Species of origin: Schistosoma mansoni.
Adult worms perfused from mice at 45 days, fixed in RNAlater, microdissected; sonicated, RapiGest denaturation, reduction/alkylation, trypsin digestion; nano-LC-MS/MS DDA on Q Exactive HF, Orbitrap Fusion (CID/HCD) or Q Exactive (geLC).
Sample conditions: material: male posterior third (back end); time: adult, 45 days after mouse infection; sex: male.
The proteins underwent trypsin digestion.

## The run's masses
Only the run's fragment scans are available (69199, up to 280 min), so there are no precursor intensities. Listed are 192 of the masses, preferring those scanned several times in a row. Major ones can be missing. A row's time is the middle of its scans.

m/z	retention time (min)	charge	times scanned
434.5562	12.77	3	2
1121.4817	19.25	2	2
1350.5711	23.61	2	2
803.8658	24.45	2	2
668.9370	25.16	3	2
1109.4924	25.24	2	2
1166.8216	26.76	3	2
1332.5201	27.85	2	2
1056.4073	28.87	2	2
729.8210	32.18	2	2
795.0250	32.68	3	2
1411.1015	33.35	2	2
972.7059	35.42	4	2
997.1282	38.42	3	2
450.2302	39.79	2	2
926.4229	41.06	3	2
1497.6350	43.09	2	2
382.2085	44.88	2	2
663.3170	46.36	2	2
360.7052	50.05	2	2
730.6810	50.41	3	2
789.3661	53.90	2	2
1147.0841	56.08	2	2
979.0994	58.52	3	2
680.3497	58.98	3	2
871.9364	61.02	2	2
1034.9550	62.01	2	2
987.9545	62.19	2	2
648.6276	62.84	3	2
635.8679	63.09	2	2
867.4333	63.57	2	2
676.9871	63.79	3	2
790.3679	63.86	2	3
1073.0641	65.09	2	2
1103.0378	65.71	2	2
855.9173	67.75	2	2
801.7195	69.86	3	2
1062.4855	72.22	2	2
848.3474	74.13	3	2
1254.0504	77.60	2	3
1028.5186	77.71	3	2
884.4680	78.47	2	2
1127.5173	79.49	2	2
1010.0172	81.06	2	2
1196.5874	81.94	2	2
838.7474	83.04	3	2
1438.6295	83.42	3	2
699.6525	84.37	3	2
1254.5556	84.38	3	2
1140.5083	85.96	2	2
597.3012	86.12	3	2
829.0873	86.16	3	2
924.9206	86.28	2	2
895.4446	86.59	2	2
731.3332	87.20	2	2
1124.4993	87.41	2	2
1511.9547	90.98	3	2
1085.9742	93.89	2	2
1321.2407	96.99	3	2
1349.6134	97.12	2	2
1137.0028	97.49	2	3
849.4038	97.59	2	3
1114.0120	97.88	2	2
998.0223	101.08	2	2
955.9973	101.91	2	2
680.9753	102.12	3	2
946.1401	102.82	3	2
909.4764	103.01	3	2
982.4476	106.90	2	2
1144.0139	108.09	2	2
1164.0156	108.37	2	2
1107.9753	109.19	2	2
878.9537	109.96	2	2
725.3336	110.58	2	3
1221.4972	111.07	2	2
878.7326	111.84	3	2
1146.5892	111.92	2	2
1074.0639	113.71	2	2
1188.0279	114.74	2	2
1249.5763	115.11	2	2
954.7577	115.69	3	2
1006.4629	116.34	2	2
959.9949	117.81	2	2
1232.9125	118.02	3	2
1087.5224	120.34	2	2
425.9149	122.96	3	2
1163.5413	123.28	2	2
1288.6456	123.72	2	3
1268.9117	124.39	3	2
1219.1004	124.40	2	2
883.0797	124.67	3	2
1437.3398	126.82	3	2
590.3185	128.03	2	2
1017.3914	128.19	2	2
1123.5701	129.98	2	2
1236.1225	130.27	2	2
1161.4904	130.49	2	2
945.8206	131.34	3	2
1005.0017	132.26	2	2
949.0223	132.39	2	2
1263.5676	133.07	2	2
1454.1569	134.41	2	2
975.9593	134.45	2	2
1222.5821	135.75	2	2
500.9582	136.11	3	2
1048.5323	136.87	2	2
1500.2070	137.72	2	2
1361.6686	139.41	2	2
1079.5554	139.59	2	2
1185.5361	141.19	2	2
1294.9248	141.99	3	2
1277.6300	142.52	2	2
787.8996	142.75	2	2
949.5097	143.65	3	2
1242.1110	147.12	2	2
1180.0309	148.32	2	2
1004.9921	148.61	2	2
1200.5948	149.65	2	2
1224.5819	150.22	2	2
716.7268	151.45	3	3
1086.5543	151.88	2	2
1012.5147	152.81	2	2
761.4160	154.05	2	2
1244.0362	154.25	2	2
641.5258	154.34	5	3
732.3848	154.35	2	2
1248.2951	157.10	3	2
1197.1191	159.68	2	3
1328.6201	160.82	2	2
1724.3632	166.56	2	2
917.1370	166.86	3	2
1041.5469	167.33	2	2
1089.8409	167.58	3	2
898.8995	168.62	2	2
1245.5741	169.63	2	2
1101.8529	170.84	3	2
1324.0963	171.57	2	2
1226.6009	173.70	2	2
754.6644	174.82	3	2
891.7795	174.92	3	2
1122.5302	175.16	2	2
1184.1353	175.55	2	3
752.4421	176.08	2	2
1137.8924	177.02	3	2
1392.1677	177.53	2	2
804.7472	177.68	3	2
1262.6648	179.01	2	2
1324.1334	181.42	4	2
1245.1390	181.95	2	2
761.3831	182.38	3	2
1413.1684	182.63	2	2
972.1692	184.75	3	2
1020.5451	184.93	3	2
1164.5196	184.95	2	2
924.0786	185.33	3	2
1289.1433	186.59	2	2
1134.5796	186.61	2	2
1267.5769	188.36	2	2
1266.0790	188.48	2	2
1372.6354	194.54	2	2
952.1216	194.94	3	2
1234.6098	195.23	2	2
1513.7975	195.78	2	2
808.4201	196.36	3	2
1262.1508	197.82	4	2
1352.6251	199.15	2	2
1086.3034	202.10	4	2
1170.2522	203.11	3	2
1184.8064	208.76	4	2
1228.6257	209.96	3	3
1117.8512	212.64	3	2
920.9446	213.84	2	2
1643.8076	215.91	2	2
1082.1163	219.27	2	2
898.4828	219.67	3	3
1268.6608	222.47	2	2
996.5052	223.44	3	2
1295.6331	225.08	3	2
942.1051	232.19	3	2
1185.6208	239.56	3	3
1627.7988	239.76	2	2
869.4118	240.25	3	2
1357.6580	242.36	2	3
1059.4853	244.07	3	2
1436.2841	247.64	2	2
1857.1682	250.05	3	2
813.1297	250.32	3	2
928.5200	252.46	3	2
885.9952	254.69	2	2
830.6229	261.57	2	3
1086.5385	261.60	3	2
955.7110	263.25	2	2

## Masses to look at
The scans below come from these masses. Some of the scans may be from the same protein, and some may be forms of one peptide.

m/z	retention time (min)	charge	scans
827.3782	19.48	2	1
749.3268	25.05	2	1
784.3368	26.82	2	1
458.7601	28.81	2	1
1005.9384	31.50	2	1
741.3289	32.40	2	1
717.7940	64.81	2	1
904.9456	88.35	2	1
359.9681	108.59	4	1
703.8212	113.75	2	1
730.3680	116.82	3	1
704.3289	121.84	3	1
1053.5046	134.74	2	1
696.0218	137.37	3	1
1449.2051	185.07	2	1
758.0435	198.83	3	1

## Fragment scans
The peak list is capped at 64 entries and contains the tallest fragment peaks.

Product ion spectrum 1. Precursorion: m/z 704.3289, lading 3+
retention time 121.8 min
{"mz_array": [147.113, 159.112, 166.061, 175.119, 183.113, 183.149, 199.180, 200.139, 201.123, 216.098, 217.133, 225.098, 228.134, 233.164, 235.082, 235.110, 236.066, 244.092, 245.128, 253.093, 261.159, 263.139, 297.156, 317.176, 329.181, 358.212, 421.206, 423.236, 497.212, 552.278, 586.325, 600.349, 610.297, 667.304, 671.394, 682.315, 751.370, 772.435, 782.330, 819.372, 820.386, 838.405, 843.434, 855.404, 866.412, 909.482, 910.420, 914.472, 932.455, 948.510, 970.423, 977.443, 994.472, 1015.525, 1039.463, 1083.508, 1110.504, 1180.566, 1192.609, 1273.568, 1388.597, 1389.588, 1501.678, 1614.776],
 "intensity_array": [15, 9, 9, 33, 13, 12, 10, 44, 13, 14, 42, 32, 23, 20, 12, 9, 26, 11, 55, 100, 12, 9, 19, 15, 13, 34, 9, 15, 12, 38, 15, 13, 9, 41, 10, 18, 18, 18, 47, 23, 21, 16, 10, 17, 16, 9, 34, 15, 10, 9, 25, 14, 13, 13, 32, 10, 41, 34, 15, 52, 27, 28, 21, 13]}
Match: DHPFLLDYAEKDDEFTR (high)
Labelled peaks: {"253.09": "b2", "245.13": "int. PF", "1273.57": "y10", "782.33": "y6", "217.13": "int. PF-CO", "1110.50": "y9", "667.30": "y5", "552.28": "y4", "910.42": "y7", "358.21": "int. PFL", "175.12": "y1", "225.10": "a2", "1039.46": "y8", "1388.60": "y11", "820.39": "b7-H2O", "1501.68": "y12", "233.16": "int. FL-CO", "838.41": "b7", "423.24": "y3", "586.33": "int. PFLLD", "329.18": "int. AEK", "1614.78": "y13", "235.08": "b2-H2O", "261.16": "int. FL", "497.21": "b4", "610.30": "b5", "235.11": "int. YA"}

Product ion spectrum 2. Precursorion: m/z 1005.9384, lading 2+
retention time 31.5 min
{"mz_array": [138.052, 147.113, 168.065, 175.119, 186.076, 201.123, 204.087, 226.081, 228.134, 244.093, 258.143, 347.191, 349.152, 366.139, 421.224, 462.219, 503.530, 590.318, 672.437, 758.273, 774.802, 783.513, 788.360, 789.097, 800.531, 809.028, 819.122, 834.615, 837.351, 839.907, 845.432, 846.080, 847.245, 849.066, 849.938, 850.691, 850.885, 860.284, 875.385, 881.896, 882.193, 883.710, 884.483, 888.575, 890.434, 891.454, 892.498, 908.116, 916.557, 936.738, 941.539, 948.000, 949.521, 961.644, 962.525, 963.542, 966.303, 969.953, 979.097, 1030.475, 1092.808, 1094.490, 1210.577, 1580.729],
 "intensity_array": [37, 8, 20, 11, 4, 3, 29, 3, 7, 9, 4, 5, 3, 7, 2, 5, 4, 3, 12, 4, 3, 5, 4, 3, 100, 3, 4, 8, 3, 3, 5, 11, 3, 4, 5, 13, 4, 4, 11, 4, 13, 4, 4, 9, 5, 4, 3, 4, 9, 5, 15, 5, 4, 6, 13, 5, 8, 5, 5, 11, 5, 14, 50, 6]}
Match: INEGM[+15.9949]DQINQDM[+15.9949]KDAEK (fairly high)
Labelled peaks: {"1094.49": "y9", "1030.48": "y9-CH4SO", "147.11": "y1", "228.13": "b2", "462.22": "y4", "347.19": "y3", "258.14": "y2-H2O", "590.32": "y5"}

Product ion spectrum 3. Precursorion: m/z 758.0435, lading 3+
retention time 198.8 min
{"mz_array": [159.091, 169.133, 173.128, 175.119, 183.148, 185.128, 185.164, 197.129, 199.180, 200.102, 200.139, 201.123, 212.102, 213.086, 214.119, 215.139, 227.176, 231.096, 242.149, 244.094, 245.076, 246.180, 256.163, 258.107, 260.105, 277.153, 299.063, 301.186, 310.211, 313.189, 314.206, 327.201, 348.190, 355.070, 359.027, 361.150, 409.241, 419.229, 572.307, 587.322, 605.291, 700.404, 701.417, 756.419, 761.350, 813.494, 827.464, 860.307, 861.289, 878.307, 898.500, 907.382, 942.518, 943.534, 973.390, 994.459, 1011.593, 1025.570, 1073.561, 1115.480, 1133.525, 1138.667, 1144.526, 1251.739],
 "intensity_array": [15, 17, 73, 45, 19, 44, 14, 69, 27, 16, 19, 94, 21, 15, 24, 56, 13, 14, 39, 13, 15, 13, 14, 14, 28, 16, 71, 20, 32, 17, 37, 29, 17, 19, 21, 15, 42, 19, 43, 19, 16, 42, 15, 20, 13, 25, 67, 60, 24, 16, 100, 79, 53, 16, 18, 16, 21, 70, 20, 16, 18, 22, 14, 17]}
Match: MQTADEDSLAAQLAAALYYVK (high)
Labelled peaks: {"898.50": "y8", "827.46": "y7", "860.31": "b8-H2O", "572.31": "y4", "409.24": "y3", "327.20": "int. LAAA", "260.11": "b2", "861.29": "b8-NH3", "214.12": "int. AAA", "1011.59": "y9", "756.42": "y6", "419.23": "int. AALY", "973.39": "b9-H2O", "348.19": "int. ALY", "1115.48": "b11-H2O", "878.31": "b8", "361.15": "b3", "256.16": "int. LAA", "246.18": "y2"}

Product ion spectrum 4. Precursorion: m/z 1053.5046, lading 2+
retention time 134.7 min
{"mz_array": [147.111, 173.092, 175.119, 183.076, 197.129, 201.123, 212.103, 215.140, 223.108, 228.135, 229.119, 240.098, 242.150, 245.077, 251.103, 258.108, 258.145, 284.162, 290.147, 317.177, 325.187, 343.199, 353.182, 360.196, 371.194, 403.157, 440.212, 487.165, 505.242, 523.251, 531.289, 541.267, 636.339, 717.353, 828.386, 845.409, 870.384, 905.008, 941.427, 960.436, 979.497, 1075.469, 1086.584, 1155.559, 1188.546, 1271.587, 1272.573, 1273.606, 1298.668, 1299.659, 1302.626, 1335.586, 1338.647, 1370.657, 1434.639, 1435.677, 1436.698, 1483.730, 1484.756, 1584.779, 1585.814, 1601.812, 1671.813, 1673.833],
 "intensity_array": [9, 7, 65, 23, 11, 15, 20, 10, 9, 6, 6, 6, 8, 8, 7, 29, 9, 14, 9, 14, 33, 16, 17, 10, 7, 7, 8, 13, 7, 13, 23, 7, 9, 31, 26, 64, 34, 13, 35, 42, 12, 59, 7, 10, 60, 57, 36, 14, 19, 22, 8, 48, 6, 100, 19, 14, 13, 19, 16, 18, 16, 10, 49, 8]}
Match: EAGISTLVM[+15.9949]LDDQGEQLDR (high)
Labelled peaks: {"1370.66": "y12-CH4SO", "175.12": "y1", "845.41": "y7", "1188.55": "y10", "1075.47": "y9", "1271.59": "y11-CH4SO", "1671.81": "y15-CH4SO", "1335.59": "y11", "960.44": "y8", "717.35": "y6", "258.11": "b3", "828.39": "y7-NH3", "531.29": "y4", "183.08": "b2-H2O", "1434.64": "y12", "1483.73": "y13-CH4SO", "1584.78": "y14-CH4SO", "353.18": "b4-H2O", "343.20": "a4", "201.12": "int. IS", "197.13": "int. TL-H2O", "215.14": "int. TL", "360.20": "int. LVM[+15.9949]", "290.15": "y2", "258.15": "int. GIS", "242.15": "int. QL", "440.21": "b5-H2O", "371.19": "b4", "173.09": "a2", "541.27": "b6-H2O", "240.10": "b3-H2O", "229.12": "int. LD"}

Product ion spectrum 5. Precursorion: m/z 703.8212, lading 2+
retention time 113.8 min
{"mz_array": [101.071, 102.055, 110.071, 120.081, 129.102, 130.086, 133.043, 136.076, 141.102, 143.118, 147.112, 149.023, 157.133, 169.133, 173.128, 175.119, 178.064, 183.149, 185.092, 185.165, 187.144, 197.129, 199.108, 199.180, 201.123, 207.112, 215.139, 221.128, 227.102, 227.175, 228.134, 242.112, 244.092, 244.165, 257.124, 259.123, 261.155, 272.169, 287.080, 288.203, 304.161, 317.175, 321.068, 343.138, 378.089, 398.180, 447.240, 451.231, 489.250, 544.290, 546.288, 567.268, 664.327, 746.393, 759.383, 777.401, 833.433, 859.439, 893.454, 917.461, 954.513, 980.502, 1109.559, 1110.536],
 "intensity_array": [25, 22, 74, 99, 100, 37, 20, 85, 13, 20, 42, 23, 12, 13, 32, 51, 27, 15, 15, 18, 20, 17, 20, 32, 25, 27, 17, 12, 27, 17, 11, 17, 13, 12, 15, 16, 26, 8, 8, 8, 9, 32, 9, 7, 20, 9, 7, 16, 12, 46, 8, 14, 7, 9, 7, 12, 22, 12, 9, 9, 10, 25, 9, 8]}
Match: C[+57.0215]C[+57.0215]GLC[+57.0215]VLPWNK (fairly high)
Labelled peaks: {"129.10": "y1-H2O", "544.29": "y4", "147.11": "y1", "130.09": "y1-NH3", "261.16": "y2", "133.04": "a1", "378.09": "b3", "321.07": "b2", "447.24": "y3"}

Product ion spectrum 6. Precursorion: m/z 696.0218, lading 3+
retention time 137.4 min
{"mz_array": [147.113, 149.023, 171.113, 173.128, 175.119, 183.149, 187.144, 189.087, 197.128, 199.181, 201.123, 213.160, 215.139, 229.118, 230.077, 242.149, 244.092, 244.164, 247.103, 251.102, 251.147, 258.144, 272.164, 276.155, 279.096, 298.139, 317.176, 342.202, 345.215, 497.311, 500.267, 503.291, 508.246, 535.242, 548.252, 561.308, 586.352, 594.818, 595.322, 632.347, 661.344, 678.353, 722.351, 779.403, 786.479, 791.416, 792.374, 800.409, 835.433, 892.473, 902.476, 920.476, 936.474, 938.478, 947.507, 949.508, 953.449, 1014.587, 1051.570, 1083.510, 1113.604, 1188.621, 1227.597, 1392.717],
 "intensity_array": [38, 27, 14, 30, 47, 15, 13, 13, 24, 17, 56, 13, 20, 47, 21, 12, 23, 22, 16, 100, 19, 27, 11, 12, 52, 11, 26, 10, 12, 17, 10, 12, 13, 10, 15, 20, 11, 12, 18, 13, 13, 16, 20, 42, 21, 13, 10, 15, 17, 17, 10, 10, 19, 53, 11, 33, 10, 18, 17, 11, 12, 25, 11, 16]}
Match: GGDQLQEAVHIYEELKEK (fairly high)
Labelled peaks: {"938.48": "y7", "147.11": "y1", "258.14": "y2-H2O", "1188.62": "y9", "230.08": "b3", "1051.57": "y8", "276.16": "y2", "594.82": "y9++", "920.48": "y7-H2O"}

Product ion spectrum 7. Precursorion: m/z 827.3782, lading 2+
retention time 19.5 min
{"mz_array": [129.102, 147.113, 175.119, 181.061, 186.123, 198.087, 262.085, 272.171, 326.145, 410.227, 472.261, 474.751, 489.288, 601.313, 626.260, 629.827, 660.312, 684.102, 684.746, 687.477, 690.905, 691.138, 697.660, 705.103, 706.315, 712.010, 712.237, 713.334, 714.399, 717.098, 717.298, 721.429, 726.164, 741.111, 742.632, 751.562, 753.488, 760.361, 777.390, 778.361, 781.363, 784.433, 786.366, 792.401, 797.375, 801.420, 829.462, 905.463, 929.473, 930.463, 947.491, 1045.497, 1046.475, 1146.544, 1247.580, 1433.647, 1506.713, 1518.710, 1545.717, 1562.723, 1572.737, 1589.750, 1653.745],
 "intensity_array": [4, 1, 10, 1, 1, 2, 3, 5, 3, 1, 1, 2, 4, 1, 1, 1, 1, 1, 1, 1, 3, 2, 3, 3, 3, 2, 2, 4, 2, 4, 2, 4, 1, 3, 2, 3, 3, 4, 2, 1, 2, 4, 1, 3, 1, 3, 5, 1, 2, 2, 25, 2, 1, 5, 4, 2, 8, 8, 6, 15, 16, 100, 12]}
Match: M[+15.9949]NQTTDESLEASRR (fairly high)
Labelled peaks: {"947.49": "y8", "1653.75": "precursor", "175.12": "y1", "1506.71": "y13", "1146.54": "y10-NH3", "489.29": "y4", "1247.58": "y11-NH3", "262.09": "b2", "801.42": "y7-NH3", "326.15": "b3-CH4SO", "198.09": "b2-CH4SO", "930.46": "y8-NH3", "1045.50": "y9-NH3", "929.47": "y8-H2O", "472.26": "y4-NH3"}

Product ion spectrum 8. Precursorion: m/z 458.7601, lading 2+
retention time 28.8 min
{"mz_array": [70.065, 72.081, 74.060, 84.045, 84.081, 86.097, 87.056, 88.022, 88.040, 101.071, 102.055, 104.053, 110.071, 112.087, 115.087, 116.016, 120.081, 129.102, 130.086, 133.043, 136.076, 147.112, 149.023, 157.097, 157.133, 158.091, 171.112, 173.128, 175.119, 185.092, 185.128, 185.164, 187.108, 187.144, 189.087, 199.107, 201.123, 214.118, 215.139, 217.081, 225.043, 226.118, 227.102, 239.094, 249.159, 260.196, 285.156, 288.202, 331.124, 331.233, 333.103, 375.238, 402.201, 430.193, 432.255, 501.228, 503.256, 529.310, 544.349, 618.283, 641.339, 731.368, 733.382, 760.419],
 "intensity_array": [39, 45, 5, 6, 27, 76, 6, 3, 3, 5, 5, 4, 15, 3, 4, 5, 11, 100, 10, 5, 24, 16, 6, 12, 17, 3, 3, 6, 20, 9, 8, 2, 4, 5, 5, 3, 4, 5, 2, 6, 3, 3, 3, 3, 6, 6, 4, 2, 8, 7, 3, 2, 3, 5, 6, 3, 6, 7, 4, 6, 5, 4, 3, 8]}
Match: GVSENVALK (high)
Labelled peaks: {"129.10": "a2", "86.10": "imm. L/I", "72.08": "imm. V", "84.08": "imm. K-NH3", "157.13": "int. AL-CO", "147.11": "y1", "157.10": "b2", "130.09": "y1-NH3", "185.13": "int. AL", "331.12": "int. SEN", "760.42": "y7", "331.23": "y3", "84.05": "imm. E-H2O", "260.20": "y2", "217.08": "int. SE", "87.06": "imm. N", "102.06": "imm. E", "214.12": "int. NV", "430.19": "int. VSEN", "189.09": "int. SE-CO", "544.35": "y5", "285.16": "int. NVA", "187.11": "int. VS", "226.12": "b3-H2O", "171.11": "int. VA"}

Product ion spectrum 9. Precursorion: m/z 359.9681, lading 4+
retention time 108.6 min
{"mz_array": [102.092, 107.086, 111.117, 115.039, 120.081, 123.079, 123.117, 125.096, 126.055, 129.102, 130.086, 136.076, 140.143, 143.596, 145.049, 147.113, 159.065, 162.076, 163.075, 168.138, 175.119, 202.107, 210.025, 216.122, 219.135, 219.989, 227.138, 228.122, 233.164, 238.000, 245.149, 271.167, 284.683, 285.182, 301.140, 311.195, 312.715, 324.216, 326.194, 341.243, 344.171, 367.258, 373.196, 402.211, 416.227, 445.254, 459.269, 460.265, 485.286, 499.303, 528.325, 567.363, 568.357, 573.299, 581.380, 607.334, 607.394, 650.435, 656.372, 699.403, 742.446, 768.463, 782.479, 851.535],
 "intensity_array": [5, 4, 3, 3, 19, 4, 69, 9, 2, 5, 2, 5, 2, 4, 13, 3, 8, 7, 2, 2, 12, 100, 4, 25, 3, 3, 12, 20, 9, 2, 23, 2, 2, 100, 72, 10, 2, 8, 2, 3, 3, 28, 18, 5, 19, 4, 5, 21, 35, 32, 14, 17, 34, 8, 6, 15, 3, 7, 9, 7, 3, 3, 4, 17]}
Match: IVAKENLHMLLR (low)
Labelled peaks: {"175.12": "y1", "782.48": "y6", "768.46": "b7", "271.17": "b5++"}

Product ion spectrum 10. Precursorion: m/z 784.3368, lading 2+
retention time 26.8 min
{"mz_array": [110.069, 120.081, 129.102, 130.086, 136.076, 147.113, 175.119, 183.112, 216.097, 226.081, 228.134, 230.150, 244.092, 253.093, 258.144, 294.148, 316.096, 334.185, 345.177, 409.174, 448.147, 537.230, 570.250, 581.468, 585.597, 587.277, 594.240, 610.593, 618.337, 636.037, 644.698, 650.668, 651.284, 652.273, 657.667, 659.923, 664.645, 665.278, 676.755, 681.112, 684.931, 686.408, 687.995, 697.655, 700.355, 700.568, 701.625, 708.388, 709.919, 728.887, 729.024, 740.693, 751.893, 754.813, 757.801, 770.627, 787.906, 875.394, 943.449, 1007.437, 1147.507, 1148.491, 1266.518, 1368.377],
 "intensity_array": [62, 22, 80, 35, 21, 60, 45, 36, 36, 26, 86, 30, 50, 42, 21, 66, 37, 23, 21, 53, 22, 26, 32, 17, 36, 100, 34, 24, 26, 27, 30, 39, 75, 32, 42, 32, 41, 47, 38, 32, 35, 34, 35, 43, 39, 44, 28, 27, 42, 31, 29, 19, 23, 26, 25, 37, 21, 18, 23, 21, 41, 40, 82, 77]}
Match: INEGM[+15.9949]DQINQDM[+15.9949]K (high)
Labelled peaks: {"587.28": "y5-CH4SO", "228.13": "b2", "129.10": "y1-H2O", "294.15": "y2", "147.11": "y1", "409.17": "y3", "1147.51": "y10-CH4SO", "130.09": "y1-NH3", "230.15": "y2-CH4SO", "537.23": "y4", "943.45": "y8-CH4SO", "1007.44": "y8", "345.18": "y3-CH4SO", "875.39": "y7-NH3"}

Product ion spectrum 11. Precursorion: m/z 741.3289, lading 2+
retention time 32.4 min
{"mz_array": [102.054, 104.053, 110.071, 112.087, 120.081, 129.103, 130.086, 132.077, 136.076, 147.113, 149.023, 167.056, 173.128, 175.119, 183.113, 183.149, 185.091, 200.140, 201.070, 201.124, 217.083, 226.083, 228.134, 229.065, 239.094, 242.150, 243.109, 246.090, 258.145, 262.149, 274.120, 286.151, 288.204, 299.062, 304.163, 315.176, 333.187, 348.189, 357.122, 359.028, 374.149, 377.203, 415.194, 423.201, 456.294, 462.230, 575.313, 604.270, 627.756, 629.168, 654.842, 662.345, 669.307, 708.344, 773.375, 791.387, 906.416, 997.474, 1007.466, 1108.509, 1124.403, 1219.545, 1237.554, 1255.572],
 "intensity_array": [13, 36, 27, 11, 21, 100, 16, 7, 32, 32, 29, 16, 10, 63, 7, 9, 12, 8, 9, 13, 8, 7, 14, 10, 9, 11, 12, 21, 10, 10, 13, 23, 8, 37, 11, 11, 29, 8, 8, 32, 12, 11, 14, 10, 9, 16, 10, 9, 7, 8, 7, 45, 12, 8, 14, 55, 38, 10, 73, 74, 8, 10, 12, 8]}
Match: MNQTTDESLEASR (high)
Labelled peaks: {"1108.51": "y10", "1007.47": "y9", "175.12": "y1", "791.39": "y7", "662.35": "y6", "906.42": "y8", "104.05": "imm. M", "333.19": "y3", "246.09": "b2", "462.23": "y4", "773.38": "y7-H2O", "102.05": "imm. E", "201.12": "int. SL", "374.15": "b3", "243.11": "int. NQ", "315.18": "y3-H2O", "112.09": "imm. R-NH3", "173.13": "int. SL-CO", "575.31": "y5", "229.07": "b2-NH3", "262.15": "y2", "1219.55": "y11-NH3", "357.12": "b3-NH3", "217.08": "int. TD", "183.11": "int. SL-H2O"}

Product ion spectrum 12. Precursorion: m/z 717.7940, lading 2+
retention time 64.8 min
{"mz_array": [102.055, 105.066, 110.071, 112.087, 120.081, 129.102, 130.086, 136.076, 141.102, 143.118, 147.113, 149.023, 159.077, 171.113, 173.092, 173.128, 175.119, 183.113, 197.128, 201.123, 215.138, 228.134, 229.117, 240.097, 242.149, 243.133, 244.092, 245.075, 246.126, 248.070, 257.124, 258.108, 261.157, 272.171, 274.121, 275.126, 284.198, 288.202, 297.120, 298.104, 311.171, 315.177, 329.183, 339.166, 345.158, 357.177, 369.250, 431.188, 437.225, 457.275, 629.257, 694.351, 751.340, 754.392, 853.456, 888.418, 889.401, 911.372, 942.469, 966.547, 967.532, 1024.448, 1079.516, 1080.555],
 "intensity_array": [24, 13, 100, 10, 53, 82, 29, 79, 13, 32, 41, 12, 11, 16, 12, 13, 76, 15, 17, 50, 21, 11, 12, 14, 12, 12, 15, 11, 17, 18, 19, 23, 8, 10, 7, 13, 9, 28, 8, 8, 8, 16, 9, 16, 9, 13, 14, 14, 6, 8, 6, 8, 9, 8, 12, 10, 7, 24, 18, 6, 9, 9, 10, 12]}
Match: SC[+57.0215]YIC[+57.0215]SLC[+57.0215]SER (high)
Labelled peaks: {"136.08": "imm. Y", "175.12": "y1", "102.06": "imm. E", "911.37": "y7", "248.07": "b2", "112.09": "imm. R-NH3", "751.34": "y6", "1024.45": "y8"}

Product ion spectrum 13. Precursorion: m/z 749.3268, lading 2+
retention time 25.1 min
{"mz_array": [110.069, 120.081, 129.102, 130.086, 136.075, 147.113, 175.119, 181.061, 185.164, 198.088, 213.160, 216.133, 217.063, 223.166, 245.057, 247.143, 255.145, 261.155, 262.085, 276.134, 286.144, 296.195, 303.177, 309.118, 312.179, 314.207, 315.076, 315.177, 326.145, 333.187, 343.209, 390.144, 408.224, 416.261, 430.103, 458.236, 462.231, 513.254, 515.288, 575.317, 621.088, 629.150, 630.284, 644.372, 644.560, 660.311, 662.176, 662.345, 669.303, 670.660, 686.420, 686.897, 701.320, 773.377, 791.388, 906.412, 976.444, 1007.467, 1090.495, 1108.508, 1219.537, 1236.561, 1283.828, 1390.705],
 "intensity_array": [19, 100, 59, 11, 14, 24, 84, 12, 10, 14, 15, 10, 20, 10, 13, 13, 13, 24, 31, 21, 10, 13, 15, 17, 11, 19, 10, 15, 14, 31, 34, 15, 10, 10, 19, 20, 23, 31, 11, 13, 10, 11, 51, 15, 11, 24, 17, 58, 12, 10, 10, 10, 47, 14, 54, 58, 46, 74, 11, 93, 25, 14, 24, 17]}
Against scan 11, the neutral mass is about 16.00 Da heavier. Recurring here: that scan's y3, y4, y5, y6, y7, y8, y9 and y10. Shifted by that mass: scan 11's b2 to 262.09, b3 to 390.14.
Match: M[+15.9949]NQTTDESLEASR (high)
Labelled peaks: {"1108.51": "y10", "175.12": "y1", "1007.47": "y9", "906.41": "y8", "662.35": "y6", "791.39": "y7", "333.19": "y3", "262.09": "b2", "1219.54": "y11-NH3", "462.23": "y4", "390.14": "b3", "315.18": "y3-H2O", "1236.56": "y11", "198.09": "b2-CH4SO", "326.15": "b3-CH4SO", "773.38": "y7-H2O", "575.32": "y5", "245.06": "b2-NH3", "1090.50": "y10-H2O"}

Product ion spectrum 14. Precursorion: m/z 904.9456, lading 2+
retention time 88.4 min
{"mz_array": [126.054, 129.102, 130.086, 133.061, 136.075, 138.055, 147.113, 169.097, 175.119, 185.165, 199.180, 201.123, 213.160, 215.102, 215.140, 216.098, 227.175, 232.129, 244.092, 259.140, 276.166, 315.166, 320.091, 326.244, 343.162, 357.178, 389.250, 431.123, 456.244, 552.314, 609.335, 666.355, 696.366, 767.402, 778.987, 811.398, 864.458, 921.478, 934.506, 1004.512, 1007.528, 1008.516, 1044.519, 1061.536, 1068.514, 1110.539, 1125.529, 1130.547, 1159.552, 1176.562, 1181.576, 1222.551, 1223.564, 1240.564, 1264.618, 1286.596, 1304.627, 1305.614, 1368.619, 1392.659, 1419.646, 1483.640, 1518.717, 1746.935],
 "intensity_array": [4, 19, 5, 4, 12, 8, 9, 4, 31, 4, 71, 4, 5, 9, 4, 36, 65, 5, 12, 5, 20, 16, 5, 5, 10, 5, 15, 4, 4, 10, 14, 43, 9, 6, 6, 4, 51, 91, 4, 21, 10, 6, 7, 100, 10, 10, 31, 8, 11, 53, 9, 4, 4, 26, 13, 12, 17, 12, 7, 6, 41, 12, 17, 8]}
Match: IIVDQN[+0.9840]GM[+15.9949]GPTGGYITR (high)
Labelled peaks: {"1061.54": "y11-CH4SO", "921.48": "y9", "199.18": "a2", "227.18": "b2", "1176.56": "y12-CH4SO", "864.46": "y8", "666.36": "y6", "1419.65": "y14-CH4SO", "216.10": "int. TGG", "175.12": "y1", "1125.53": "y11", "1240.56": "y12", "1004.51": "y10-CH4SO", "276.17": "y2", "1518.72": "y15-CH4SO", "1304.63": "y13-CH4SO", "389.25": "y3", "609.34": "y5", "136.08": "imm. Y", "244.09": "int. DQ", "1483.64": "y14", "1068.51": "y10", "552.31": "y4", "343.16": "int. VDQ", "215.10": "int. VD", "1368.62": "y13", "767.40": "y7", "259.14": "y2-NH3", "326.24": "b3", "320.09": "int. N[+0.9840]GM[+15.9949]", "213.16": "int. IV", "1223.56": "y12-H2O 13C", "1222.55": "y12-H2O", "215.14": "int. IT", "185.17": "int. IV-CO", "456.24": "int. IVDQ"}

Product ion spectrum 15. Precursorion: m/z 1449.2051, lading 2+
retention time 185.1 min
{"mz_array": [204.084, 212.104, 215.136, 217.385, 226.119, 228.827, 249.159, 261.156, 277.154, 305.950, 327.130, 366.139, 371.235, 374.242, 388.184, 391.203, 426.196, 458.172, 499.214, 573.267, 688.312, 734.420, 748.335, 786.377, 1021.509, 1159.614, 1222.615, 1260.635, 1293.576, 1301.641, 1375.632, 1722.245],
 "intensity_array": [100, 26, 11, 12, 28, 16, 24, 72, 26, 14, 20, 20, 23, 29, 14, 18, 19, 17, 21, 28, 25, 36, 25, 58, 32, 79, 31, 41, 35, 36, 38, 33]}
Match: YLESSNVEELSSELGTPNDVFNVINK (low)
Labelled peaks: {"1159.61": "y10", "261.16": "y2", "734.42": "y6", "374.24": "y3", "573.27": "int. PNDVF", "277.15": "b2", "249.16": "a2", "327.13": "int. PND", "426.20": "int. PNDV", "388.18": "b3-H2O"}

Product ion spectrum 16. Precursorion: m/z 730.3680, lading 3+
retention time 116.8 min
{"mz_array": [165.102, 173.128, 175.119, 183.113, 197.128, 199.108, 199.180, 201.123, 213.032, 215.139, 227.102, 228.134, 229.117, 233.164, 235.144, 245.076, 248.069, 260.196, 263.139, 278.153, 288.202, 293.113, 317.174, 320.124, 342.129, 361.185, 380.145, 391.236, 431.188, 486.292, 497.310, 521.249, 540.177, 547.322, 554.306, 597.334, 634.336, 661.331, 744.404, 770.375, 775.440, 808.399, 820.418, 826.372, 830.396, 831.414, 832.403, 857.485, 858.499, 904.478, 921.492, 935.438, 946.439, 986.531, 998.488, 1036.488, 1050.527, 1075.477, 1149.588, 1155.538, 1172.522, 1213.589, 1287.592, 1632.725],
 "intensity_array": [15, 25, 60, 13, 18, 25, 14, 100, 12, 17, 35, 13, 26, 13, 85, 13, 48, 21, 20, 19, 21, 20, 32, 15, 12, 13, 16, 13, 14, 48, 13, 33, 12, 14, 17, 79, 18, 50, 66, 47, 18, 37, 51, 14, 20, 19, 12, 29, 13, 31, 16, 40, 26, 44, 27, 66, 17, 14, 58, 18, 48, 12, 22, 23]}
Match: KYGVVLDEIPEDTDEPELK (high)
Labelled peaks: {"486.29": "y4", "1172.52": "y10", "904.48": "b8", "946.44": "y8", "260.20": "y2", "831.41": "y7", "775.44": "b7", "1075.48": "y9", "547.32": "b5"}
Likely co-fragmented peptide: SC[+57.0215]YELFPM[+15.9949]ELR, 2+, precursor 730.83. Ions: y1 175.12, b2 248.07, y2 288.20, b4 540.18, y5 661.33, y6 808.40, y7 921.49, y8 1050.53, y9 1213.59

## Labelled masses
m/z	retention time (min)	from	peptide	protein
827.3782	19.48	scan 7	M[+15.9949]NQTTDESLEASRR	Synaptosomal-associated protein (G4V9U7)
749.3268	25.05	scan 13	M[+15.9949]NQTTDESLEASR	Synaptosomal-associated protein (G4V9U7)
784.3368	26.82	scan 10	INEGM[+15.9949]DQINQDM[+15.9949]K	Synaptosomal-associated protein (G4V9U7)
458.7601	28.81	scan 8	GVSENVALK	Coatomer subunit epsilon (G4VG55)
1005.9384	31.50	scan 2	INEGM[+15.9949]DQINQDM[+15.9949]KDAEK	Synaptosomal-associated protein (G4V9U7)
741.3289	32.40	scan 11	MNQTTDESLEASR	Synaptosomal-associated protein (G4V9U7)
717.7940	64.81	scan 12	SC[+57.0215]YIC[+57.0215]SLC[+57.0215]SER	glutamate synthase (NADH) (A0A3Q0KL96)
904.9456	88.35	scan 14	IIVDQN[+0.9840]GM[+15.9949]GPTGGYITR	Synaptosomal-associated protein (G4V9U7)
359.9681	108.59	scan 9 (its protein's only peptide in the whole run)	IVAKENLHMLLR (only a guess)	glutaminase (A0A3Q0KP92), if the peptide is right (rests on one peptide)
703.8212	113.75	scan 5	C[+57.0215]C[+57.0215]GLC[+57.0215]VLPWNK	Synaptosomal-associated protein (G4V9U7)
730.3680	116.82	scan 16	KYGVVLDEIPEDTDEPELK	Coatomer subunit epsilon (G4VG55)
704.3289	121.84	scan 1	DHPFLLDYAEKDDEFTR	Coatomer subunit epsilon (G4VG55)
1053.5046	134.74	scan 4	EAGISTLVM[+15.9949]LDDQGEQLDR	Synaptosomal-associated protein (G4V9U7)
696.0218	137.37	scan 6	GGDQLQEAVHIYEELKEK	Coatomer subunit epsilon (G4VG55)
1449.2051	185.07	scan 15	YLESSNVEELSSELGTPNDVFNVINK (uncertain)	Putative fatty acid binding protein (G4VCN1), if the peptide is right
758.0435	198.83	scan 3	MQTADEDSLAAQLAAALYYVK	Coatomer subunit epsilon (G4VG55)

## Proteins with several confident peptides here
- Scans 1, 3, 6, 8 and 16: 5 peptides of Coatomer subunit epsilon (G4VG55). These scans cover residues 53-71, 83-91, 160-180, 182-199 and 271-287 of its 298 residues.
- Scans 2, 4, 5, 7, 10, 11, 13 and 14: 7 peptides of Synaptosomal-associated protein (G4V9U7). These scans cover residues 22-35, 45-80, 88-98 and 122-138 of its 206 residues.